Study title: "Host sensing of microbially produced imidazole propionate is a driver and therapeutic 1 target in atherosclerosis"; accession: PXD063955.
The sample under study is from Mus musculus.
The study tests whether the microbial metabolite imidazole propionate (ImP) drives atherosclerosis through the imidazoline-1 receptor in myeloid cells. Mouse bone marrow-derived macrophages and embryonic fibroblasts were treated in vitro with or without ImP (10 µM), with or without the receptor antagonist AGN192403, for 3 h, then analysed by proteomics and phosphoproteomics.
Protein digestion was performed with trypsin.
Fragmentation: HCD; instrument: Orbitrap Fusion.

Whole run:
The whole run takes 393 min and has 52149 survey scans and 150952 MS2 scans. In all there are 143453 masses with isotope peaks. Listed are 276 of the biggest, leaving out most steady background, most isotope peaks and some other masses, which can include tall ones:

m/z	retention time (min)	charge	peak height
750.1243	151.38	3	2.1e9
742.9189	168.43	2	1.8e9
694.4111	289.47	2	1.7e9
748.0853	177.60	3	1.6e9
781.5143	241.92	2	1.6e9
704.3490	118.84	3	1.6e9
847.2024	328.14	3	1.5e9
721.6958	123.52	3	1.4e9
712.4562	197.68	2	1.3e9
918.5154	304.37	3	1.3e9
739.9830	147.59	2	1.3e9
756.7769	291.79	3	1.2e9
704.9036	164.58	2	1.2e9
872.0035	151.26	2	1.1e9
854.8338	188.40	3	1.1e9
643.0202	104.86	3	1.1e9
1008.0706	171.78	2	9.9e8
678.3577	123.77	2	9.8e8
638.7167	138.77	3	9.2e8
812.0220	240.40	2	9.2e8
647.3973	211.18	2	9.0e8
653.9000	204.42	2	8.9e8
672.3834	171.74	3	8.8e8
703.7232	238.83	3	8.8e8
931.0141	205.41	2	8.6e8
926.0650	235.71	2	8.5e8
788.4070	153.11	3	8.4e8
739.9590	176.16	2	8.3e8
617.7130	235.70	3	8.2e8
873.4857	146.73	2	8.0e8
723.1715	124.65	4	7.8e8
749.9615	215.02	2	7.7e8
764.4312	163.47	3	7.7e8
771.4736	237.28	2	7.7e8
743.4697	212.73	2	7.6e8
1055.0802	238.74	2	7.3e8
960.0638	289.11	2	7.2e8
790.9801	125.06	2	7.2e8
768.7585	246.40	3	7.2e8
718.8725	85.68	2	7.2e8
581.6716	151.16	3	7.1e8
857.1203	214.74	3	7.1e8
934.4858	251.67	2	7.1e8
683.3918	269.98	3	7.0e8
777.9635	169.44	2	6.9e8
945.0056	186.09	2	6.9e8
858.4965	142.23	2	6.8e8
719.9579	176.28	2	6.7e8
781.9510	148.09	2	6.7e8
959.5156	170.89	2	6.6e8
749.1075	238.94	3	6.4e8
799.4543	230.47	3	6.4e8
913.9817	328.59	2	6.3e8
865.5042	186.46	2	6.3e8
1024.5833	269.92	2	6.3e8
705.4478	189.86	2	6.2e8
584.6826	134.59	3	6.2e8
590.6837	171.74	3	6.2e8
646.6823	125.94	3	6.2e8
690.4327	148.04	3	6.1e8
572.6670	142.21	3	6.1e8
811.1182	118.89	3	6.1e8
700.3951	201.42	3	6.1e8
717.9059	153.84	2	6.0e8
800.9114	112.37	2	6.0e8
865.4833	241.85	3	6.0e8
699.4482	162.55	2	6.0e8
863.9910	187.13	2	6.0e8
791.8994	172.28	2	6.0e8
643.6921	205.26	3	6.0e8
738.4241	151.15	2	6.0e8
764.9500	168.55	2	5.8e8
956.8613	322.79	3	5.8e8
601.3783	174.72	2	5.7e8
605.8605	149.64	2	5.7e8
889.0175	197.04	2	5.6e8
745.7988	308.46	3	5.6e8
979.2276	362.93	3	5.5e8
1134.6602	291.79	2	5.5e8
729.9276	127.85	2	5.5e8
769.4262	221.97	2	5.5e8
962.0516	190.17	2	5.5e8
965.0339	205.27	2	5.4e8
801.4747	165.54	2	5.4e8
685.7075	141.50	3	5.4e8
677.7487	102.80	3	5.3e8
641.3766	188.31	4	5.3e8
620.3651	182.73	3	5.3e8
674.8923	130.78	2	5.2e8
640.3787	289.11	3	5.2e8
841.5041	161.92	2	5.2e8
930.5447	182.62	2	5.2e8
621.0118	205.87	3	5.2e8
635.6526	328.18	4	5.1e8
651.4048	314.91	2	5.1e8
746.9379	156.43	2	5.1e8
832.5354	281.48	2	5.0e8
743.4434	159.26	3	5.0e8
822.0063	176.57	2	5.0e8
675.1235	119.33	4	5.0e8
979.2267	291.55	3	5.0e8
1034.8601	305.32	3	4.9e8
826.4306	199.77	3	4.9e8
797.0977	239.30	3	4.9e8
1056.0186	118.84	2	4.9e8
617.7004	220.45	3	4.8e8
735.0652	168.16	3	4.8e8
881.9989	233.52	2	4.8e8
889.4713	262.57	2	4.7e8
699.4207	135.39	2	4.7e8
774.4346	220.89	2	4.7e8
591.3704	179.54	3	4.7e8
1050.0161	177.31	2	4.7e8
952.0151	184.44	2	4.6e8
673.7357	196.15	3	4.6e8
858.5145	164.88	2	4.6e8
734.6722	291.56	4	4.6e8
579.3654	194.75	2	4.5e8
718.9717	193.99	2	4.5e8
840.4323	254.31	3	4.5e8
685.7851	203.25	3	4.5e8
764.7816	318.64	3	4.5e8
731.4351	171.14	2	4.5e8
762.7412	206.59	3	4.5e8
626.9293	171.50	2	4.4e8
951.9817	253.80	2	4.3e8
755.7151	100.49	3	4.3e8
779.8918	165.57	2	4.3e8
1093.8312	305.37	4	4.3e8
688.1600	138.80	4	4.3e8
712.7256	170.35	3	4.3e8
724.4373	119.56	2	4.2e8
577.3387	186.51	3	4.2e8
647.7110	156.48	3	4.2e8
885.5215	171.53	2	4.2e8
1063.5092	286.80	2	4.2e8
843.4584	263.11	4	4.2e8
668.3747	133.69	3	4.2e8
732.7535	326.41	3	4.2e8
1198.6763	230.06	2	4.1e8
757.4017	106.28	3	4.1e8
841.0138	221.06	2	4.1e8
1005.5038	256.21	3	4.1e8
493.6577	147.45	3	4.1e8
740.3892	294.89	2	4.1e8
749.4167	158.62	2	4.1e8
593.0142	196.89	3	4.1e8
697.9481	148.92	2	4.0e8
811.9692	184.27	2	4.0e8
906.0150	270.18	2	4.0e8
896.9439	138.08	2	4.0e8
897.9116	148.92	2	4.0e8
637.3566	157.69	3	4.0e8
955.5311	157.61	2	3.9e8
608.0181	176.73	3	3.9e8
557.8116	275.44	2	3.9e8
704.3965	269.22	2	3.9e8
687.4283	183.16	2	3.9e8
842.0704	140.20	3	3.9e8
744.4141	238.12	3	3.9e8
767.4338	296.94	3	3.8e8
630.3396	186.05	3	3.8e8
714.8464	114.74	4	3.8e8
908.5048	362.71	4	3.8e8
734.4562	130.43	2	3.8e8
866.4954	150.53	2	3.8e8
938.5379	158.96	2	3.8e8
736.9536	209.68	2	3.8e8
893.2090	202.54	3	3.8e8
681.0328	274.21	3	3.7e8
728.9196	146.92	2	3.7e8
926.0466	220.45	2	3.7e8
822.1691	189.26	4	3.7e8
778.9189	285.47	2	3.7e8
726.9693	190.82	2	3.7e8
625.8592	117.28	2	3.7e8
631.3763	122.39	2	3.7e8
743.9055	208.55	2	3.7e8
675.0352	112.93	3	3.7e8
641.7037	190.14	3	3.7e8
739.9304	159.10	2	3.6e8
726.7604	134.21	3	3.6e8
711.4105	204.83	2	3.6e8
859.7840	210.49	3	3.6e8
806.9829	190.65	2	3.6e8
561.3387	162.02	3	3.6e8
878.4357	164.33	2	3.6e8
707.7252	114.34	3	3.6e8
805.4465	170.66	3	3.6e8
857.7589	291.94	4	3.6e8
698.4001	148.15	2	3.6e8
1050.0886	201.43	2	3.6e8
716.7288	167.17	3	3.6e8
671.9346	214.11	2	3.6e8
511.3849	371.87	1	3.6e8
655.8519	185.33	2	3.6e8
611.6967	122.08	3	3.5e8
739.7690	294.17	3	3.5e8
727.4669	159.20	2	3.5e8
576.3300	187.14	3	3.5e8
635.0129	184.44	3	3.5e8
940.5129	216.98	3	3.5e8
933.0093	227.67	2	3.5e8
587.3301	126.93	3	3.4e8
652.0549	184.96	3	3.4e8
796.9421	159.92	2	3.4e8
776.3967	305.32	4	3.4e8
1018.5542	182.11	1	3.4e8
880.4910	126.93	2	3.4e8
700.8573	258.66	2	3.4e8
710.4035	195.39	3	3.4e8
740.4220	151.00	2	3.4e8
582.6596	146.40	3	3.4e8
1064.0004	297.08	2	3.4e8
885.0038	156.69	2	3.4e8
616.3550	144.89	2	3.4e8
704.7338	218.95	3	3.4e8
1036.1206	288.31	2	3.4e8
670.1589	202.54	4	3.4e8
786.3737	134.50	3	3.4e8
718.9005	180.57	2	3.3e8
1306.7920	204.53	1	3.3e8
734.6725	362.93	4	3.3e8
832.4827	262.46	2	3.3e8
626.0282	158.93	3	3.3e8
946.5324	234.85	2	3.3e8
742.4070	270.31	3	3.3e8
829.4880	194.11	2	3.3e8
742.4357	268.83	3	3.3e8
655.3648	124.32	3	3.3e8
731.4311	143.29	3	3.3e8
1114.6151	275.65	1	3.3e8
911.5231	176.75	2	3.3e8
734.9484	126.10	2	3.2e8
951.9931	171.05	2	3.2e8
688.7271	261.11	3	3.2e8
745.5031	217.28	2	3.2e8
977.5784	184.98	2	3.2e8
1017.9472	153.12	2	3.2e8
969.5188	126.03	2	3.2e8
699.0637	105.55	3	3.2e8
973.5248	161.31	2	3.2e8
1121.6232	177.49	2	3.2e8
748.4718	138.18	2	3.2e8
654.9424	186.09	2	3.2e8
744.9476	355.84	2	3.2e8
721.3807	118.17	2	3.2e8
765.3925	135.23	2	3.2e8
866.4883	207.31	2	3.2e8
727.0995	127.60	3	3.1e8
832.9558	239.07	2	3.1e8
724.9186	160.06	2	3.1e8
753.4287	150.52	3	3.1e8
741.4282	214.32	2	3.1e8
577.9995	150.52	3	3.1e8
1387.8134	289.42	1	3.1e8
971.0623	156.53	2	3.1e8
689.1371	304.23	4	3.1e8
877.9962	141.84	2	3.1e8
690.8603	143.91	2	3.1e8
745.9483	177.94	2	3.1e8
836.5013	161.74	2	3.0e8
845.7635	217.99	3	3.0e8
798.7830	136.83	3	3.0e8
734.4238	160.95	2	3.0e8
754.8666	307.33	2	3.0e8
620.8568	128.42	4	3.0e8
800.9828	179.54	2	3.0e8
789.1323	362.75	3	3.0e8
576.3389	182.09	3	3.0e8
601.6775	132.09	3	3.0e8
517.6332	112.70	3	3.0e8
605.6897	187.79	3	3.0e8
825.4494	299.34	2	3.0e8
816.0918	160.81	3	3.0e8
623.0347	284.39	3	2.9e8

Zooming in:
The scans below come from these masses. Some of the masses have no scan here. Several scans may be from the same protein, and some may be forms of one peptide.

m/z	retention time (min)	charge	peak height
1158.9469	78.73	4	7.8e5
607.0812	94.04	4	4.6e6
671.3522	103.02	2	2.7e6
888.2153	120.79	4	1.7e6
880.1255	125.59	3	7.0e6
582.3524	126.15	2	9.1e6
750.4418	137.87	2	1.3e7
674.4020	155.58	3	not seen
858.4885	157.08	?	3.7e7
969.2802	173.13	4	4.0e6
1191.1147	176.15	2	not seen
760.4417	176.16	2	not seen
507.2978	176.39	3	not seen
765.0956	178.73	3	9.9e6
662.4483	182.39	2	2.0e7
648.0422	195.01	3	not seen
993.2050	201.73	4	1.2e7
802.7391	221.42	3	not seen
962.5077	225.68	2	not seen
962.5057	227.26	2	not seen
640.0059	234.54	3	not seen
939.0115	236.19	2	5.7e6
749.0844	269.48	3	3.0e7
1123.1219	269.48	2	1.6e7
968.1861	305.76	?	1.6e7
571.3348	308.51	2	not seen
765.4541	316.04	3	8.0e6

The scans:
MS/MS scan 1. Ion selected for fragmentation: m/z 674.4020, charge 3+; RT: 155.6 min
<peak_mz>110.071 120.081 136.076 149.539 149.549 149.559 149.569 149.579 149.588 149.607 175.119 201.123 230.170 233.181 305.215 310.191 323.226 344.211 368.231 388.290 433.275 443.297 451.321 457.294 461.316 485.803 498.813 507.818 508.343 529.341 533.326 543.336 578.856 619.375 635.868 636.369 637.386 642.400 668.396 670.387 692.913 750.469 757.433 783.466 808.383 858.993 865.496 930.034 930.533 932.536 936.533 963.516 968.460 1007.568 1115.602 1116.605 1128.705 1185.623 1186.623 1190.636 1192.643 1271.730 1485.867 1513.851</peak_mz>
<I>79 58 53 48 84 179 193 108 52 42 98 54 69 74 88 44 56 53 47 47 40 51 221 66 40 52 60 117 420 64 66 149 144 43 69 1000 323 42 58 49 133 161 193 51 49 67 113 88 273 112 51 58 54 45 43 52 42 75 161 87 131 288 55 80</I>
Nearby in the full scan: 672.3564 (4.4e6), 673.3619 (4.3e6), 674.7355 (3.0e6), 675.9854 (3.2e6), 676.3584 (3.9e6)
Candidate peptides: {"[+304.2071]-RPELLTAADLEGK[+304.2071]": "99%"}
Protein: Protein arginine N-methyltransferase 7 (Prmt7, Q922X9)
Annotated peaks: cleaved tag 305.215 | y3-H2O++ 310.191 | b3++ 344.211 | y1 451.321 | b5++ 457.294 | b1 461.316 | b6-H2O++ 498.813 | b6++ 507.818 | y2 508.343 | b7++ 543.336 | b8++ 578.856 | y3-H2O 619.375 | b9++ 636.369 | y3 637.386 | p-H2O+++ 668.396 | b3-NH3 670.387 | b10++ 692.913 | y4 750.469 | b11++ 757.433 | b4-NH3 783.466 | y5 865.496 | y6 936.533 | y7 1007.568 | b9 1271.730 | a11 1485.867 | b11 1513.851

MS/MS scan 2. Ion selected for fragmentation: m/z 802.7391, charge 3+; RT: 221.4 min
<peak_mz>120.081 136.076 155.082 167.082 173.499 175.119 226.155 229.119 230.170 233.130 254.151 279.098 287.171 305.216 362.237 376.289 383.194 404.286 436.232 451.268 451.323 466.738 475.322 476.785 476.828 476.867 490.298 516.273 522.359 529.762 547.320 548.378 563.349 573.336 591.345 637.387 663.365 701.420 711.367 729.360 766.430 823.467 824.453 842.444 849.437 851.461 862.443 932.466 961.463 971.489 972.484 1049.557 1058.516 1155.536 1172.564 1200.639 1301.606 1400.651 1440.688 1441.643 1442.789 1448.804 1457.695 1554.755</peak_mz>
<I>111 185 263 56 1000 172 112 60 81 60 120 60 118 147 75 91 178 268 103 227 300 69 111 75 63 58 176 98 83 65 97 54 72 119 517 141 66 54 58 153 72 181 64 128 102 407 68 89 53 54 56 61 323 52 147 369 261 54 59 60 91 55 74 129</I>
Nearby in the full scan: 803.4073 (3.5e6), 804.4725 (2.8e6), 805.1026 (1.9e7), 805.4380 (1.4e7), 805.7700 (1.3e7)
Candidate peptides: {"[+304.2071]-GQTPYPGVENSEIYDYLR via the M+1 peak": "99%"}
Protein: Tyrosine-protein kinase receptor UFO (Axl, Q00993)
Annotated peaks: immonium Y 136.076 | y1 175.119 | int. PGV 254.151 | cleaved tag 305.216 | b1 362.237 | int. PGVE 383.194 | y3 451.268 | b2 490.298 | y8++ 529.762 | a3 563.349 | b3-H2O 573.336 | b3 591.345 | y5 729.360 | a5 823.467 | y6 842.444 | b5 851.461 | y7 971.489 | y7 13C 972.484 | y8 1058.516 | y9-NH3 1155.536 | y9 1172.564 | y10 1301.606 | y12 1457.695 | y13 1554.755

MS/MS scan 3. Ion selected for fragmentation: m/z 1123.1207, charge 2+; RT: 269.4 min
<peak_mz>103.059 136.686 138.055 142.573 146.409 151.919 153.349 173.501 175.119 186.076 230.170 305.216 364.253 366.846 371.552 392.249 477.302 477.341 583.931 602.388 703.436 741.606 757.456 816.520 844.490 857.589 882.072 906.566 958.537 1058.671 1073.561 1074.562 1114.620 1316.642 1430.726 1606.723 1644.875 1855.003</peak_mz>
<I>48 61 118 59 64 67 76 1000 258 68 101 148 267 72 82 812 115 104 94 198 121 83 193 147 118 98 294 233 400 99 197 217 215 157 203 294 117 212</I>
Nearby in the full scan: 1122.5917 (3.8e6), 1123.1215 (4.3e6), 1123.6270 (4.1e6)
Candidate peptides: {"[+304.2071]-SPLTILQDDNSPGTLTLR": "99%"}
Protein: Cell division cycle-associated protein 3 (Cdca3, Q99M54)
Annotated peaks: y1 175.119 | cleaved tag 305.216 | a1 364.253 | b1 392.249 | b3 602.388 | b4 703.436 | y7 757.456 | b5 816.520 | y8 844.490 | y9 958.537 | y10 1073.561 | y10 13C 1074.562 | p-NH3++ 1114.620 | y12 1316.642

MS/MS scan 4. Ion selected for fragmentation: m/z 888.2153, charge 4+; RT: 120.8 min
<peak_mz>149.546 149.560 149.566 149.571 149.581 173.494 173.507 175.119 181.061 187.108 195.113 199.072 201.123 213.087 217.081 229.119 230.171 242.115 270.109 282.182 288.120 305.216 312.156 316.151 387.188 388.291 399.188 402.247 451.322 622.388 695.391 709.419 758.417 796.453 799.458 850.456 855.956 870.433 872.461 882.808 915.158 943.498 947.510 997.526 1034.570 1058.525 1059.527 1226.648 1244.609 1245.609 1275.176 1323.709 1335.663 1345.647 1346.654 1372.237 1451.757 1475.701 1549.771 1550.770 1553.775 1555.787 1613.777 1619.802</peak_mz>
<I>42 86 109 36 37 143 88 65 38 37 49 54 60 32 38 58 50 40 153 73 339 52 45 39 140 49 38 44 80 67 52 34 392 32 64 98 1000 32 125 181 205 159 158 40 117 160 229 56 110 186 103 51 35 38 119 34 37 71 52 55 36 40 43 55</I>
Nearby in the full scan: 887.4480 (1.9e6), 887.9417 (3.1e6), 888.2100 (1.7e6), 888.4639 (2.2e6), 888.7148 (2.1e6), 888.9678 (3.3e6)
Candidate peptides: {"[+42.0106]-SSAVEPPPPPPPESAPSK[+304.2071]PSAAGAGGSSSGNK[+304.2071]": "90%"}
Protein: SWI/SNF-related matrix-associated actin-dependent regulator of chromatin subfamily A member 5 (Smarca5, Q91ZW3)
Annotated peaks: b2-H2O 199.072 | b2 217.081 | b3-H2O 270.109 | b3 288.120 | cleaved tag 305.216 | b4 387.188 | y1 451.322 | y3 622.388 | y4 709.419 | y5 796.453 | y22+++ 850.456 | y31++++ 855.956 | y23+++ 882.808 | y24+++ 915.158 | y25+++ 947.510 | y8 997.526 | y17++ 1034.570 | y21++ 1226.648 | y22++ 1275.176 | y23++ 1323.709 | y24++ 1372.237 | y14 1451.757

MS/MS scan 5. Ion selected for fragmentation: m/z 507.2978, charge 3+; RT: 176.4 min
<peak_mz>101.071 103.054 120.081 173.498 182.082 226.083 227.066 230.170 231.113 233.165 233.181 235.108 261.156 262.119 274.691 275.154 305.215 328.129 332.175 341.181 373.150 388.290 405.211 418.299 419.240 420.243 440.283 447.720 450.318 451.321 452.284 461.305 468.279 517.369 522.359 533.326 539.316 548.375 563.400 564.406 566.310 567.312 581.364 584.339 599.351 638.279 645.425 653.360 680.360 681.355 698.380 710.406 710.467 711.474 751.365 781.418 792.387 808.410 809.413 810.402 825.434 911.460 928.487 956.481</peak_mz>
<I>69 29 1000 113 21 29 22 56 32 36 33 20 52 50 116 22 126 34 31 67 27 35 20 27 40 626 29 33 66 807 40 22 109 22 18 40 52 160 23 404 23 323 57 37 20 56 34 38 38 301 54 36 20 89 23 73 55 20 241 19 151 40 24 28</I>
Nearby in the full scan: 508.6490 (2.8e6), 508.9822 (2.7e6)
Candidate peptides: {"[+304.2071]-DFNQFIK[+304.2071]": "99%"}
Protein: SWI/SNF-related matrix-associated actin-dependent regulator of chromatin subfamily A member 5 (Smarca5, Q91ZW3) (or a close relative)
Annotated peaks: immonium Q 101.071 | immonium F 120.081 | int. FN 262.119 | cleaved tag 305.215 | b1 420.243 | y1 451.321 | a2 539.316 | y2 564.406 | b2 567.312 | a3 653.360 | b3 681.355 | y3 711.474 | a4 781.418 | b4-NH3 792.387 | b4 809.413 | a5 928.487 | b5 956.481

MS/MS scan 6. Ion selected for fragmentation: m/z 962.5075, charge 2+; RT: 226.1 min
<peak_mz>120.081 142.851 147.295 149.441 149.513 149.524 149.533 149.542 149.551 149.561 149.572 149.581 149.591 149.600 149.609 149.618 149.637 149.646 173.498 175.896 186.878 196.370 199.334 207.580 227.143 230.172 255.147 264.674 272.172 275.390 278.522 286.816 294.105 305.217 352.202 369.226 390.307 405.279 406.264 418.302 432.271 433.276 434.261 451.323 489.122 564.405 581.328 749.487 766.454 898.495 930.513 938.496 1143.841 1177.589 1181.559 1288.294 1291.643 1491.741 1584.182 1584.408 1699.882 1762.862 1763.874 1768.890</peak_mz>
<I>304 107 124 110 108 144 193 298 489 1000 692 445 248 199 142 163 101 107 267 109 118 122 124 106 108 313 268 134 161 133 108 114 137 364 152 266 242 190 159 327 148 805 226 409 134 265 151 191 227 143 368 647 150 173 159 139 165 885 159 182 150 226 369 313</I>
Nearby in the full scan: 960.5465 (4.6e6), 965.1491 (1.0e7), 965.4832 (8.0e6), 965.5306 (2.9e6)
Candidate peptides: {"[+304.2071]-QPNVQDFQFFPPR": "90%"}
Protein: SWI/SNF-related matrix-associated actin-dependent regulator of chromatin subfamily A member 5 (Smarca5, Q91ZW3) (or a close relative)
Annotated peaks: immonium F 120.081 | y2-NH3 255.147 | y2 272.172 | cleaved tag 305.217 | y3-NH3 352.202 | y3 369.226 | a1 405.279 | b1 433.276 | y7 938.496 | y9 1181.559 | y12 1491.741

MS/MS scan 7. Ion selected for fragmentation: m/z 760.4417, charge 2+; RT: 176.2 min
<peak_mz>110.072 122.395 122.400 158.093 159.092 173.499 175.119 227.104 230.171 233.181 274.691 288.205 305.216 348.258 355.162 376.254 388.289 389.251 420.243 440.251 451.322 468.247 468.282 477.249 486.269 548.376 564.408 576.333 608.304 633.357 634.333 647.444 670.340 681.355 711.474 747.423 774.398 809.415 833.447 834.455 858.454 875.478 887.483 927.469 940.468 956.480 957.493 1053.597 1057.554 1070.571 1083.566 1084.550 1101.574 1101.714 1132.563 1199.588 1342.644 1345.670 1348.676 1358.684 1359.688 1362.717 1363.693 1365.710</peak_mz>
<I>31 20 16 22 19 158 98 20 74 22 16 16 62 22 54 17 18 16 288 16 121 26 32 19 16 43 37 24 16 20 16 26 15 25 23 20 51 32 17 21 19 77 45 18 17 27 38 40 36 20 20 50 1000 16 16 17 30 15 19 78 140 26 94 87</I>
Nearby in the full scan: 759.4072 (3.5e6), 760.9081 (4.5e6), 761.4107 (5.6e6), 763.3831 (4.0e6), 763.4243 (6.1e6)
Same neutral mass as scan 5, in a different charge state and at about the same time. The peaks in common include that scan's b1, b3, b4, b5, y1, y2 and y3.
Candidate peptides: {"[+304.2071]-DFNQFIK[+304.2071]": "98%"}
Protein: SWI/SNF-related matrix-associated actin-dependent regulator of chromatin subfamily A member 5 (Smarca5, Q91ZW3) (or a close relative)
Annotated peaks: cleaved tag 305.216 | b1 420.243 | y1 451.322 | y2 564.408 | b3 681.355 | y3 711.474 | b4 809.415 | b5 956.480

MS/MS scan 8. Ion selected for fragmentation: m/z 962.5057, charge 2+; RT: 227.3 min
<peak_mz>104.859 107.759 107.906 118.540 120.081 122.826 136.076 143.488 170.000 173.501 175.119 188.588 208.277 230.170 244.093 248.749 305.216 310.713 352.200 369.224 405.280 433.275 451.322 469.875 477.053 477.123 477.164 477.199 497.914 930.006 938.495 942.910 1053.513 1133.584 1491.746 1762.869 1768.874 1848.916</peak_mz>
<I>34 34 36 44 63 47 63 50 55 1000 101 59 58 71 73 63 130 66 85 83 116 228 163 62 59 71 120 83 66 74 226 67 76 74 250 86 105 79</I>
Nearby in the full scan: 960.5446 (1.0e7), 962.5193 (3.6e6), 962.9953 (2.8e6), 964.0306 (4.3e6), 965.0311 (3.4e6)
The same precursor as scan 6. Recurring here: that scan's b1, y3, y7 and y12.
Candidate peptides: {"[+304.2071]-QPNVQDFQFFPPR": "99%"}
Protein: SWI/SNF-related matrix-associated actin-dependent regulator of chromatin subfamily A member 5 (Smarca5, Q91ZW3) (or a close relative)
Annotated peaks: immonium F 120.081 | y1 175.119 | cleaved tag 305.216 | y3-NH3 352.200 | y3 369.224 | a1 405.280 | b1 433.275 | y7 938.495 | y8 1053.513 | b7 1133.584 | y12 1491.746

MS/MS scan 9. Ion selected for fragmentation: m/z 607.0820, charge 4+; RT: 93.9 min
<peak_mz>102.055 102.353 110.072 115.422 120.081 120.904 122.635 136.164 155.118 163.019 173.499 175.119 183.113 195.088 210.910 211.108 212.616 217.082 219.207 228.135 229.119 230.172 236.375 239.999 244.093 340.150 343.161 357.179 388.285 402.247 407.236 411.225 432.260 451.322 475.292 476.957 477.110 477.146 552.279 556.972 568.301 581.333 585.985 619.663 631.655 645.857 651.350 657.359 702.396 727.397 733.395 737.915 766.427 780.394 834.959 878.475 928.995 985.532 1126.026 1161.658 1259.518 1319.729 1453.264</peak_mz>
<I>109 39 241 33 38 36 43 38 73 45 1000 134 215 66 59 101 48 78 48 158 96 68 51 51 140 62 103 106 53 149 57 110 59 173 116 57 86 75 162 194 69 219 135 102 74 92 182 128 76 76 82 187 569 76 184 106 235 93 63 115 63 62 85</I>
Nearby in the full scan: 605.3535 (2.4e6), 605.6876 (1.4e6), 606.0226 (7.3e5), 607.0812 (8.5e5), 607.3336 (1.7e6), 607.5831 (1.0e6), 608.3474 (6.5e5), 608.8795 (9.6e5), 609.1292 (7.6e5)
Candidate peptides: {"LNEVITSHGAIEPDK[+304.2071]DNIR": "99%"}
Protein: Glycylpeptide N-tetradecanoyltransferase 2 (Nmt2, O70311)
Annotated peaks: immonium E 102.055 | immonium H 110.072 | y1 175.119 | int. HG 195.088 | b2-NH3 211.108 | b2 228.135 | int. EV 229.119 | int. NE 244.093 | b3-NH3 340.150 | int. NEV 343.161 | b3 357.179 | y3 402.247 | int. AIEP 411.225 | y5++ 475.292 | y12+++ 556.972 | y7++ 581.333 | y13+++ 585.985 | y14+++ 619.663 | y8++ 645.857 | y15+++ 657.359 | y9++ 702.396 | y17+++ 733.395 | y10++ 737.915 | y11++ 766.427 | y12++ 834.959 | y13++ 878.475 | y14++ 928.995 | y15++ 985.532 | y7 1161.658

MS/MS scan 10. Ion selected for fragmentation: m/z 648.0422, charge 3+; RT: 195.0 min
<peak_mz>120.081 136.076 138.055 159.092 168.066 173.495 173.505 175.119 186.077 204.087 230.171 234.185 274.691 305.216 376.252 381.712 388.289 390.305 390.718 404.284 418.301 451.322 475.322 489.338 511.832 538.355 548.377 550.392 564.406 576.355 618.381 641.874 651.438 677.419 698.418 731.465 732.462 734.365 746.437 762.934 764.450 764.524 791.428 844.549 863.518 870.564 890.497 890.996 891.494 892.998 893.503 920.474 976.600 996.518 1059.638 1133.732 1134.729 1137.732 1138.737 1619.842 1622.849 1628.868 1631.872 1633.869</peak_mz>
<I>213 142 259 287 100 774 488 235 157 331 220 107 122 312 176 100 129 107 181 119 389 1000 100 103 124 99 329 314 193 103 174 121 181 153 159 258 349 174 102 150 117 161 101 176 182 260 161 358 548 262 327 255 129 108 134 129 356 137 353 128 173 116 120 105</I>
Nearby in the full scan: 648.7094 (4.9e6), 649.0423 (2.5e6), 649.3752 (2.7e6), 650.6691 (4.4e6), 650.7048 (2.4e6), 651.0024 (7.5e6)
Candidate peptides: {"[+304.2071]-IGK[+304.2071]DEMLQMIR": "90%"}
Protein: SWI/SNF-related matrix-associated actin-dependent regulator of chromatin subfamily A member 5 (Smarca5, Q91ZW3)
Annotated peaks: y1 175.119 | cleaved tag 305.216 | a1 390.305 | b1 418.301 | b2 475.322 | b4++ 511.832 | b5++ 576.355 | b6++ 641.874 | b7++ 698.418 | y6 791.428 | y7 920.474

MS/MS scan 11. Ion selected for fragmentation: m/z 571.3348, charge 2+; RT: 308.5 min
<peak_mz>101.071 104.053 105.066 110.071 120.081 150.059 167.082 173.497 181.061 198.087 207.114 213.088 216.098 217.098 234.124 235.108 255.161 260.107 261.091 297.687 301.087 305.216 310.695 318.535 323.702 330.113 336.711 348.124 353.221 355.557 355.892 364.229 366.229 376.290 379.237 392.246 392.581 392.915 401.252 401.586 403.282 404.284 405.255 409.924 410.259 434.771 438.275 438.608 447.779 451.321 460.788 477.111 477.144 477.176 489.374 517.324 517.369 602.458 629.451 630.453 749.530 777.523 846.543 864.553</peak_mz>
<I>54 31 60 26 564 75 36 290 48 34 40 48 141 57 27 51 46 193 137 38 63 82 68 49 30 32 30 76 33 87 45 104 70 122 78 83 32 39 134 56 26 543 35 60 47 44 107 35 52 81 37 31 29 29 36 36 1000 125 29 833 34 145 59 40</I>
Candidate peptides: {"[+304.2071]-VLIFSQM": "95%"}
Protein: SWI/SNF-related matrix-associated actin-dependent regulator of chromatin subfamily A member 5 (Smarca5, Q91ZW3) (or a close relative)
Annotated peaks: immonium Q 101.071 | immonium M 104.053 | immonium F 120.081 | y1 150.059 | int. SQ-H2O 198.087 | int. FS-CO 207.114 | int. SQ 216.098 | int. FS-H2O 217.098 | int. FS 235.108 | y2-H2O 260.107 | y2-NH3 261.091 | cleaved tag 305.216 | y3-NH3 348.124 | a1 376.290 | b1 404.284 | a2 489.374 | b2 517.369 | a3 602.458 | b3 630.453 | a4 749.530 | b4 777.523 | b5-H2O 846.543 | b5 864.553

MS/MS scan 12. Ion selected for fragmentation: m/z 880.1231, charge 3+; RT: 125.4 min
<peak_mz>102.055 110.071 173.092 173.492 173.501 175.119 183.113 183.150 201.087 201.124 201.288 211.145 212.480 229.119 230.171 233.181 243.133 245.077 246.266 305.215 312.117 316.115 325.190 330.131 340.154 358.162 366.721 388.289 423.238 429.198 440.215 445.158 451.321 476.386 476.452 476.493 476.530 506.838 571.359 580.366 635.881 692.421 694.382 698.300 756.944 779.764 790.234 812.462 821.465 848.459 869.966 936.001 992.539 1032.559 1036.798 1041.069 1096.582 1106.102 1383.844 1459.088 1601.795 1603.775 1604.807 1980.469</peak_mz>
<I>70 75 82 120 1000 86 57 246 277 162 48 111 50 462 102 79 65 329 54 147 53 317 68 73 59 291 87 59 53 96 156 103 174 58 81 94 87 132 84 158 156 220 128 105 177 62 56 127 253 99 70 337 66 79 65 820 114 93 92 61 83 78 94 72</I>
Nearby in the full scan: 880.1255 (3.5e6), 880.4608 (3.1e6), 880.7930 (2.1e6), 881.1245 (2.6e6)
Candidate peptides: {"IDEAEPLNDEELEEK[+304.2071]EK[+304.2071]": "99%"}
Protein: SWI/SNF-related matrix-associated actin-dependent regulator of chromatin subfamily A member 5 (Smarca5, Q91ZW3)
Annotated peaks: immonium E 102.055 | int. EA-CO 173.092 | int. PL-CO 183.150 | int. EA 201.087 | a2 201.124 | int. PL 211.145 | b2 229.119 | int. EL 243.133 | int. DE 245.077 | cleaved tag 305.215 | int. EAE-H2O 312.117 | int. DEA 316.115 | int. PLN 325.190 | int. EAE 330.131 | b3-H2O 340.154 | b3 358.162 | b4 429.198 | int. PLND 440.215 | int. DEAE 445.158 | y1 451.321 | y3++ 506.838 | y4++ 571.359 | y2 580.366 | y5++ 635.881 | y6++ 692.421 | int. PLNDEE 698.300 | y7++ 756.944 | y8-H2O++ 812.462 | y8++ 821.465 | y9-H2O++ 869.966 | y10++ 936.001 | y11++ 992.539 | y12-NH3++ 1032.559 | y12++ 1041.069 | y13-H2O++ 1096.582 | y6 1383.844

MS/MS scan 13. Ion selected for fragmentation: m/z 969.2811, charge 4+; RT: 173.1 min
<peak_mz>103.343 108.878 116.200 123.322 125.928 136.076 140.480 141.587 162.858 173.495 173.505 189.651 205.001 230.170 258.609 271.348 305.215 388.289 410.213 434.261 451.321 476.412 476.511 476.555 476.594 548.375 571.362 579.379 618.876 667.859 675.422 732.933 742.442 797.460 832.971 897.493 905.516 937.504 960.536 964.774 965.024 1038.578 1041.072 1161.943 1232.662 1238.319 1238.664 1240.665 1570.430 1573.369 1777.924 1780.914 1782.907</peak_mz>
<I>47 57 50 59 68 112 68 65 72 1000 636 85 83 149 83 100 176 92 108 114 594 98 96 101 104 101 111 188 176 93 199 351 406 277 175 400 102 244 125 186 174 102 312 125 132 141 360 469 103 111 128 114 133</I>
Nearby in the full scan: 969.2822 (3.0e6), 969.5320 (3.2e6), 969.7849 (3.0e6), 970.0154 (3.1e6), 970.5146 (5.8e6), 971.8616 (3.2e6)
Relative to scan 12, this peptide measures about 1235.75 Da heavier. Shared peaks include scan 12's y1, y4++ and y12++.
Candidate peptides: {"[+304.2071]-EEQLK[+304.2071]IDEAEPLNDEELEEK[+304.2071]EK[+304.2071]": "90%"}
Protein: SWI/SNF-related matrix-associated actin-dependent regulator of chromatin subfamily A member 5 (Smarca5, Q91ZW3)
Annotated peaks: cleaved tag 305.215 | b1 434.261 | y1 451.321 | y4++ 571.362 | b5++ 618.876 | b6++ 675.422 | b7++ 732.933 | b8++ 797.460 | b9++ 832.971 | b10++ 897.493 | b11-NH3++ 937.504 | p-H2O++++ 964.774 | p-NH3++++ 965.024 | y12++ 1041.072

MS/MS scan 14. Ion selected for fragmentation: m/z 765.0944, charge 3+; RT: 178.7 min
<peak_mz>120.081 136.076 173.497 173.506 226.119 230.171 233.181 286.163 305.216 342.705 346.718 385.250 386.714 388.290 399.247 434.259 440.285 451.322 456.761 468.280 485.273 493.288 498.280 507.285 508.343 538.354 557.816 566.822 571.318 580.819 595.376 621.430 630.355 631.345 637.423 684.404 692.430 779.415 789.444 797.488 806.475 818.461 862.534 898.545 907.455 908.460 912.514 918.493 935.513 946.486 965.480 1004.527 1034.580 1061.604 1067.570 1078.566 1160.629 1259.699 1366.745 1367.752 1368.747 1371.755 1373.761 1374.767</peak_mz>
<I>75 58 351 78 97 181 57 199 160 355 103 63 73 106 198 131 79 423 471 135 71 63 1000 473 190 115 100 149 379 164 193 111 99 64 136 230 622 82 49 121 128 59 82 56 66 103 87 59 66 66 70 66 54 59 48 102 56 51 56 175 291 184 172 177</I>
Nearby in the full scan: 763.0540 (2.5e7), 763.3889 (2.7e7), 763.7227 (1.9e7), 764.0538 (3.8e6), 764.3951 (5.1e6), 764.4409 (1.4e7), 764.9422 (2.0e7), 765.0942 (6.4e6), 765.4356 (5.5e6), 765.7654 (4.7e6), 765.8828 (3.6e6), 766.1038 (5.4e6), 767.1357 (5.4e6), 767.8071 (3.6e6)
Candidate peptides: {"[+304.2071]-EHIIDTFVVENPSGK[+304.2071]": "99%"}
Protein: Glycylpeptide N-tetradecanoyltransferase 2 (Nmt2, O70311)
Annotated peaks: immonium F 120.081 | b2++ 286.163 | cleaved tag 305.216 | b3++ 342.705 | y4++ 346.718 | b4++ 399.247 | b1 434.259 | y1 451.322 | b5++ 456.761 | b6-H2O++ 498.280 | b6++ 507.285 | y2 508.343 | b2 571.318 | b7++ 580.819 | y3 595.376 | b8++ 630.355 | b3 684.404 | y4 692.430 | y5-NH3 789.444 | b4 797.488 | y5 806.475 | b5 912.514 | y6-NH3 918.493 | y6 935.513 | y7 1034.580 | b7 1160.629 | b8 1259.699

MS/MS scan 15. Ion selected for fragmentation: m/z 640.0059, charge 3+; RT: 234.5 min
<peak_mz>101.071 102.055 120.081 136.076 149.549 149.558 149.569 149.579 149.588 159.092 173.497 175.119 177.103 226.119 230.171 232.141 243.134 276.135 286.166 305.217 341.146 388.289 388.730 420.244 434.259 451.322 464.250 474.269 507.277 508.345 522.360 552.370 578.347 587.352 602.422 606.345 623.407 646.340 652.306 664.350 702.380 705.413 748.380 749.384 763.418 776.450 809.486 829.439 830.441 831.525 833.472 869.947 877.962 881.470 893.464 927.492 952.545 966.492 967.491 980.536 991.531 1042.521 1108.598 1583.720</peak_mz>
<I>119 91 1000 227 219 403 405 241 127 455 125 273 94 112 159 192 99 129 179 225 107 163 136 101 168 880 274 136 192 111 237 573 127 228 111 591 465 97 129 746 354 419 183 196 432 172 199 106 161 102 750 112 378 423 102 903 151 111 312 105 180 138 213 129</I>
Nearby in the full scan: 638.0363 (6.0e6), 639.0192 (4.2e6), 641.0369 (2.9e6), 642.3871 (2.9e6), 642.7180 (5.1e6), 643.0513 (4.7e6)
Candidate peptides: {"[+304.2071]-ETEVIDPQDLLEGR": "99%"}
Protein: Syndecan-4 (Sdc4, O35988)
Annotated peaks: immonium Q 101.071 | immonium E 102.055 | y1 175.119 | y2 232.141 | cleaved tag 305.217 | int. DPQ 341.146 | b1 434.259 | y8++ 464.250 | y4 474.269 | y5 587.352 | b3-H2O 646.340 | b3 664.350 | y6 702.380 | b4 763.418 | y7 830.441 | y8 927.492 | b6 991.531 | y9 1042.521

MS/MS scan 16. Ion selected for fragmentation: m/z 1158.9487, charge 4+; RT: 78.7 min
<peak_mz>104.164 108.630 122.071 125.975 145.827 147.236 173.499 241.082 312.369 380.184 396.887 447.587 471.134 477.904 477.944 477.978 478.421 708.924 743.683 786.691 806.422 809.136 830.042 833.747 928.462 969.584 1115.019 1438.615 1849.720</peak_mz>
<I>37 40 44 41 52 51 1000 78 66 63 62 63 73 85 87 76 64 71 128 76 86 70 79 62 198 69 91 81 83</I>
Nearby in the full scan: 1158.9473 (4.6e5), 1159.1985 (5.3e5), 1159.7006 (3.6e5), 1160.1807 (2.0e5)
Candidate peptides: none found

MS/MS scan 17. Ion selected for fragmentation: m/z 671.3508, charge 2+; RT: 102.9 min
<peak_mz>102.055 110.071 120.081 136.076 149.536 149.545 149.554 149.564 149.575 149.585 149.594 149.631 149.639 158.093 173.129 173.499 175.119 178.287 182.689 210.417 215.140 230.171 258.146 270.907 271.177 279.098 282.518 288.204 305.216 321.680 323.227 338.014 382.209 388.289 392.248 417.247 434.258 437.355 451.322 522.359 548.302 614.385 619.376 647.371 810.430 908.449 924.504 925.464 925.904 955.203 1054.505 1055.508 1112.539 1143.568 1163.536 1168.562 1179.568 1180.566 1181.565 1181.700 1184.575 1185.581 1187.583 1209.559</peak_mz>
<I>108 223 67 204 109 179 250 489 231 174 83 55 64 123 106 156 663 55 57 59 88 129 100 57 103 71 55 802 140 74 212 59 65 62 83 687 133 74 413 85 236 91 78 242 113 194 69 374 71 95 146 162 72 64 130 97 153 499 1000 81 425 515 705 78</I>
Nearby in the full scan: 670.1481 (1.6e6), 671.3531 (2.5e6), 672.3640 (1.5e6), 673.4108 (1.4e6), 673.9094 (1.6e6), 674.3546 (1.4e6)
Candidate peptides: {"[+304.2071]-ENVYDELR": "99%"}
Protein: SWI/SNF-related matrix-associated actin-dependent regulator of chromatin subfamily A member 5 (Smarca5, Q91ZW3)
Annotated peaks: immonium E 102.055 | immonium Y 136.076 | y1-NH3 158.093 | y1 175.119 | y2-NH3 271.177 | y2 288.204 | cleaved tag 305.216 | y3 417.247 | b1 434.258 | b2 548.302 | a3 619.376 | b3 647.371 | b4 810.430 | y7 908.449 | b5 925.464 | b6 1054.505 | b6 13C 1055.508

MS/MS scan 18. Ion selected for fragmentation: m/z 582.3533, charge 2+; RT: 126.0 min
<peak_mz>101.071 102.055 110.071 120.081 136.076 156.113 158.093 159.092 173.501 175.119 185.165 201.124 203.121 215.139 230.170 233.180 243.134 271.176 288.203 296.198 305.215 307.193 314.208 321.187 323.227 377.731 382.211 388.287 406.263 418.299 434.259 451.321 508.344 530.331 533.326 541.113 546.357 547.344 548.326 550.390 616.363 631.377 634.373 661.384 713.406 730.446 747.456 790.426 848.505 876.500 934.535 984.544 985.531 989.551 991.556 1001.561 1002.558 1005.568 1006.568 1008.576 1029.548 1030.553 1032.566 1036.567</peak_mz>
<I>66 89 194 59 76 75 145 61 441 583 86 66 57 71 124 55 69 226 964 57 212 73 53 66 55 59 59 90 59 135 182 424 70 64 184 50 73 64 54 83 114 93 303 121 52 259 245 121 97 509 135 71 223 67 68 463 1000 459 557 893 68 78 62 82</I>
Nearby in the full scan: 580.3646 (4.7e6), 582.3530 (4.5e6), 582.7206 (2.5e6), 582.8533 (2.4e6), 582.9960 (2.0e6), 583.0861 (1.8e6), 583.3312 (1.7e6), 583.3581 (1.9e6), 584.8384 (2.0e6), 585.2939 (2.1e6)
Candidate peptides: {"[+304.2071]-EVTLELR": "99%"}
Protein: Tyrosine-protein kinase receptor UFO (Axl, Q00993)
Annotated peaks: immonium E 102.055 | y1-NH3 158.093 | y1 175.119 | y2-NH3 271.176 | y2 288.203 | int. VTL-H2O 296.198 | cleaved tag 305.215 | int. VTL 314.208 | a1 406.263 | b1 434.259 | y4 530.331 | b2 533.326 | b3-H2O 616.363 | y5 631.377 | b3 634.373 | y6 730.446 | b4 747.456 | a5 848.505 | b5 876.500

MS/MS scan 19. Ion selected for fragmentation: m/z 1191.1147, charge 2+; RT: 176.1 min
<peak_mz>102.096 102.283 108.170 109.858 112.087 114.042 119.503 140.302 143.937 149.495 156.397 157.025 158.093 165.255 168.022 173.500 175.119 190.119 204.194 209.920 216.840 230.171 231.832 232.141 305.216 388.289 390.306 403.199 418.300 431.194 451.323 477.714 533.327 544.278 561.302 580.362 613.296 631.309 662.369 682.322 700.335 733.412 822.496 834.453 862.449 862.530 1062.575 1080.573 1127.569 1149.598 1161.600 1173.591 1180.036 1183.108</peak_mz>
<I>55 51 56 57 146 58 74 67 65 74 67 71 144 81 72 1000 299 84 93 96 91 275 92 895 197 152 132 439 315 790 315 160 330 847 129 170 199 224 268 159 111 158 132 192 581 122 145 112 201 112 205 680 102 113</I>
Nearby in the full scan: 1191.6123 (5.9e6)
Candidate peptides: {"[+304.2071]-IDEAEPLNDEELEEK[+304.2071]": "99%"}
Protein: SWI/SNF-related matrix-associated actin-dependent regulator of chromatin subfamily A member 5 (Smarca5, Q91ZW3)
Annotated peaks: cleaved tag 305.216 | a1 390.306 | b1 418.300 | y1 451.323 | b2 533.327 | y2 580.362 | b3 662.369 | b4 733.412 | y4 822.496 | a5 834.453 | b5 862.449 | y6-H2O 1062.575 | y6 1080.573

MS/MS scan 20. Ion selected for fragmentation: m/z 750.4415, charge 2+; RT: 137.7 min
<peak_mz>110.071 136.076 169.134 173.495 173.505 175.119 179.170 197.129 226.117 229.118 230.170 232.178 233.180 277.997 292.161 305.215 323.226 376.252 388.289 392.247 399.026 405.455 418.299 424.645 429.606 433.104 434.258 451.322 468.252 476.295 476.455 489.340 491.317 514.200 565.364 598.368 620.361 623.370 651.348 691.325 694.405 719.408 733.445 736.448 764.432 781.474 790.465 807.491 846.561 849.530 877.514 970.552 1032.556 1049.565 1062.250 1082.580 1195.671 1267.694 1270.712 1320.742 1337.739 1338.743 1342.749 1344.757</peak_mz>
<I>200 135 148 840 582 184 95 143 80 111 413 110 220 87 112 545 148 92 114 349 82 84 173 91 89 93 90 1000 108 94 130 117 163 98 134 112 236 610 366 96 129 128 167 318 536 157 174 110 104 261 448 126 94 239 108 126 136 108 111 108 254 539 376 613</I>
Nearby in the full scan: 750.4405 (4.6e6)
Candidate peptides: {"[+304.2071]-SVC[+57.0215]LIGDK[+304.2071]": "99%"}
Protein: SWI/SNF-related matrix-associated actin-dependent regulator of chromatin subfamily A member 5 (Smarca5, Q91ZW3)
Annotated peaks: cleaved tag 305.215 | b1 392.247 | y1 451.322 | b2 491.317 | y3 623.370 | b3 651.348 | y4 736.448 | b4 764.432 | y5 849.530 | b5 877.514 | b7 1049.565

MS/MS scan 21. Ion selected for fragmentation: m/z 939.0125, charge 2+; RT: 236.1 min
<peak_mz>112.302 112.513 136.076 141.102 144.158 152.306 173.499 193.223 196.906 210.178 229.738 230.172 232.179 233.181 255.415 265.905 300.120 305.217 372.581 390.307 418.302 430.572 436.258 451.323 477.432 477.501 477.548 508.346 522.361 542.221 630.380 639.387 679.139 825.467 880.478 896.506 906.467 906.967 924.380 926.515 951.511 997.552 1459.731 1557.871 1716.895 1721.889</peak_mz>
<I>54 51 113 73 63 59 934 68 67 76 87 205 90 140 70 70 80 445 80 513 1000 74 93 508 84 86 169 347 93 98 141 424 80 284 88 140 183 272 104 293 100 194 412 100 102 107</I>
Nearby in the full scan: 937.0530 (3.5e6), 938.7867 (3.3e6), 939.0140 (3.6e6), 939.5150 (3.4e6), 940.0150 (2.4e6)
Candidate peptides: {"[+304.2071]-LPDSYATWMGK[+304.2071]": "99%"}
Protein: Xaa-Pro dipeptidase (Pepd, Q11136)
Annotated peaks: immonium Y 136.076 | int. PDS 300.120 | cleaved tag 305.217 | a1 390.307 | b1 418.302 | y1 451.323 | y2 508.346 | b3 630.380 | y3 639.387 | y4 825.467 | b5 880.478 | y5 926.515 | b6 951.511 | y6 997.552 | y10 1459.731

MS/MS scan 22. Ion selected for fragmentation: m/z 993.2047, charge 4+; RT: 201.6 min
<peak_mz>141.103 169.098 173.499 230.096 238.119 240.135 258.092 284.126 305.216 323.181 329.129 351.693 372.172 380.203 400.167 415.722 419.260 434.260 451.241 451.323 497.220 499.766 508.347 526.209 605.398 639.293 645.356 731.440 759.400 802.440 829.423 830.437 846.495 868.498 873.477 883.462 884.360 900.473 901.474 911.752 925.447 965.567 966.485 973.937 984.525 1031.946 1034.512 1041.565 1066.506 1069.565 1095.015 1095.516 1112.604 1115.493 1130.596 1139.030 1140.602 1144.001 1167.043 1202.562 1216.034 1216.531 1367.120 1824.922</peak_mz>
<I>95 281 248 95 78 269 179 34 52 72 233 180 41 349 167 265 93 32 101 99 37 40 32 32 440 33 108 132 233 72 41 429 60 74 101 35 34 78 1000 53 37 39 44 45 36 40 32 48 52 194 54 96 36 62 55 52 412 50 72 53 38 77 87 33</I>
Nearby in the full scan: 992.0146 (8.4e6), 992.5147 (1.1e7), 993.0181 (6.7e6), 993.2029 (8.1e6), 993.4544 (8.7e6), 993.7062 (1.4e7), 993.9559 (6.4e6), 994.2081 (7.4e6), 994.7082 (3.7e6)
Candidate peptides: {"[+304.2071]-GGPEGGAAPAAPC[+57.0215]AAGSGPADTEMEEVFDHGS[+79.9663]PGK[+304.2071]": "98%"}
Protein: SWI/SNF-related matrix-associated actin-dependent regulator of chromatin subfamily A member 5 (Smarca5, Q91ZW3)
Annotated peaks: int. AP-CO 141.103 | int. AP 169.098 | int. PC[+57.0215]-CO 230.096 | int. AAP 240.135 | int. PC[+57.0215] 258.092 | int. GPE 284.126 | cleaved tag 305.216 | int. APC[+57.0215] 329.129 | int. FDH 400.167 | b2 419.260 | y1 451.323 | int. PAAPC[+57.0215] 497.220 | y2 508.347 | y3 605.398 | b4 645.356 | y5-H3PO4 731.440 | b6 759.400 | a7 802.440 | y5 829.423 | b7 830.437 | y6-H3PO4 868.498 | a8 873.477 | b8-H2O 883.462 | b8 901.474 | y6 966.485 | y14++ 973.937 | a10 1041.565 | y17-H3PO4++ 1066.506 | b10 1069.565 | y18-H3PO4++ 1095.015 | y18-H3PO4++ 13C 1095.516 | a11 1112.604 | y17++ 1115.493 | y8-H3PO4 1130.596 | b11 1140.602 | y18++ 1144.001 | y20-H3PO4++ 1167.043 | y21-H3PO4++ 1202.562 | y20++ 1216.034 | y20++ 13C 1216.531

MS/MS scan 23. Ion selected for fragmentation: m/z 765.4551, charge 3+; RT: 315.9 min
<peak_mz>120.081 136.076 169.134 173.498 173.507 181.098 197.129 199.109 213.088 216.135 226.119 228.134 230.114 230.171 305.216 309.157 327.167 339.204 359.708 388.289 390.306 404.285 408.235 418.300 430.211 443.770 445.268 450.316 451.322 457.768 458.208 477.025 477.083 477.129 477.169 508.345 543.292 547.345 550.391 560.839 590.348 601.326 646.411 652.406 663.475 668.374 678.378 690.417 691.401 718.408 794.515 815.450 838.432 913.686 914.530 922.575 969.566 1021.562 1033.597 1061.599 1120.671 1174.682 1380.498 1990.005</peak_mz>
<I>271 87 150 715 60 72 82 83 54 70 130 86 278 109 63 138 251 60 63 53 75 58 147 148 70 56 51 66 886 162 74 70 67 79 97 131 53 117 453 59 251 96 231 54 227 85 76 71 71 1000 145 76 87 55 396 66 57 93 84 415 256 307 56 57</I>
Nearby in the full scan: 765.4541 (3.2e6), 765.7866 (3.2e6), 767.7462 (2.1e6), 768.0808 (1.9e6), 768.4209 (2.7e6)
Candidate peptides: {"[+304.2071]-LGDQPVFLPTQMLVK[+304.2071]": "99%"}
Protein: Tyrosine-protein kinase receptor UFO (Axl, Q00993)
Annotated peaks: immonium F 120.081 | int. PV-CO 169.134 | int. PT-H2O 181.098 | int. PV 197.129 | int. PT 199.109 | int. QP 226.119 | int. TQ 230.114 | cleaved tag 305.216 | int. PTQ-H2O 309.157 | int. PTQ 327.167 | a1 390.306 | b1 418.300 | y1 451.322 | int. PTQM 458.208 | y2 550.391 | y7++ 560.839 | b3 590.348 | y3 663.475 | a4 690.417 | b4 718.408 | y4 794.515 | b6 914.530 | y5 922.575 | a7 1033.597 | b7 1061.599 | y7 1120.671 | b8 1174.682

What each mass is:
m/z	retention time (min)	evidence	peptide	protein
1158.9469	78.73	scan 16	unknown	-
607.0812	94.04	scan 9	LNEVITSHGAIEPDK[+304.2071]DNIR	Nmt2
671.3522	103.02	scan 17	[+304.2071]-ENVYDELR	Smarca5
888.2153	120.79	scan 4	[+42.0106]-SSAVEPPPPPPPESAPSK[+304.2071]PSAAGAGGSSSGNK[+304.2071]	Smarca5
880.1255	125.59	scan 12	IDEAEPLNDEELEEK[+304.2071]EK[+304.2071]	Smarca5
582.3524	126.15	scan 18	[+304.2071]-EVTLELR	Axl
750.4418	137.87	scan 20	[+304.2071]-SVC[+57.0215]LIGDK[+304.2071]	Smarca5
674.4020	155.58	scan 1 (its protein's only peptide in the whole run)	[+304.2071]-RPELLTAADLEGK[+304.2071]	Prmt7 (rests on one peptide)
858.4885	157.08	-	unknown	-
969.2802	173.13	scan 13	[+304.2071]-EEQLK[+304.2071]IDEAEPLNDEELEEK[+304.2071]EK[+304.2071]	Smarca5
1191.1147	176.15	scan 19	[+304.2071]-IDEAEPLNDEELEEK[+304.2071]	Smarca5
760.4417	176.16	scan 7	[+304.2071]-DFNQFIK[+304.2071]	Smarca5 (or a close relative)
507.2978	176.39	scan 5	[+304.2071]-DFNQFIK[+304.2071]	Smarca5 (or a close relative)
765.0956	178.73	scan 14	[+304.2071]-EHIIDTFVVENPSGK[+304.2071]	Nmt2
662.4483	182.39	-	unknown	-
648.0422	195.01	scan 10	[+304.2071]-IGK[+304.2071]DEMLQMIR	Smarca5
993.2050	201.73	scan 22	[+304.2071]-GGPEGGAAPAAPC[+57.0215]AAGSGPADTEMEEVFDHGS[+79.9663]PGK[+304.2071]	Smarca5
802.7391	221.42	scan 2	[+304.2071]-GQTPYPGVENSEIYDYLR via the M+1 peak	Axl
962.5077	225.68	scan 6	[+304.2071]-QPNVQDFQFFPPR	Smarca5 (or a close relative)
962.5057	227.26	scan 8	[+304.2071]-QPNVQDFQFFPPR	Smarca5 (or a close relative)
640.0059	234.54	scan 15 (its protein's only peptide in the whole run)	[+304.2071]-ETEVIDPQDLLEGR	Sdc4 (rests on one peptide)
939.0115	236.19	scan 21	[+304.2071]-LPDSYATWMGK[+304.2071]	Pepd
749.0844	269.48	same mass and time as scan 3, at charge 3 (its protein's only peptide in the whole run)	[+304.2071]-SPLTILQDDNSPGTLTLR	Cdca3 (rests on one peptide)
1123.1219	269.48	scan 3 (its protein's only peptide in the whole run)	[+304.2071]-SPLTILQDDNSPGTLTLR	Cdca3 (rests on one peptide)
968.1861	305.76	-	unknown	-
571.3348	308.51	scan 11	[+304.2071]-VLIFSQM	Smarca5 (or a close relative)
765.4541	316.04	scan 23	[+304.2071]-LGDQPVFLPTQMLVK[+304.2071]	Axl

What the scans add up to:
- Scans 2, 18 and 23: 3 peptides of Tyrosine-protein kinase receptor UFO (Axl, Q00993). These scans cover residues 382-388, 631-645 and 740-757 of its 888 residues.
- Scans 4, 5, 6, 7, 8, 10, 11, 12, 13, 17, 19, 20 and 22: 11 peptides of SWI/SNF-related matrix-associated actin-dependent regulator of chromatin subfamily A member 5 (Smarca5, Q91ZW3). These scans cover residues 2-68, 256-263, 501-507, 644-654, 767-779, 814-835, 848-854 and 966-973 of its 1051 residues. 3 of the peptides could also come from a close relative.
- Scans 9 and 14: 2 peptides of Glycylpeptide N-tetradecanoyltransferase 2 (Nmt2, O70311). These scans cover residues 161-179 and 412-426 of its 529 residues.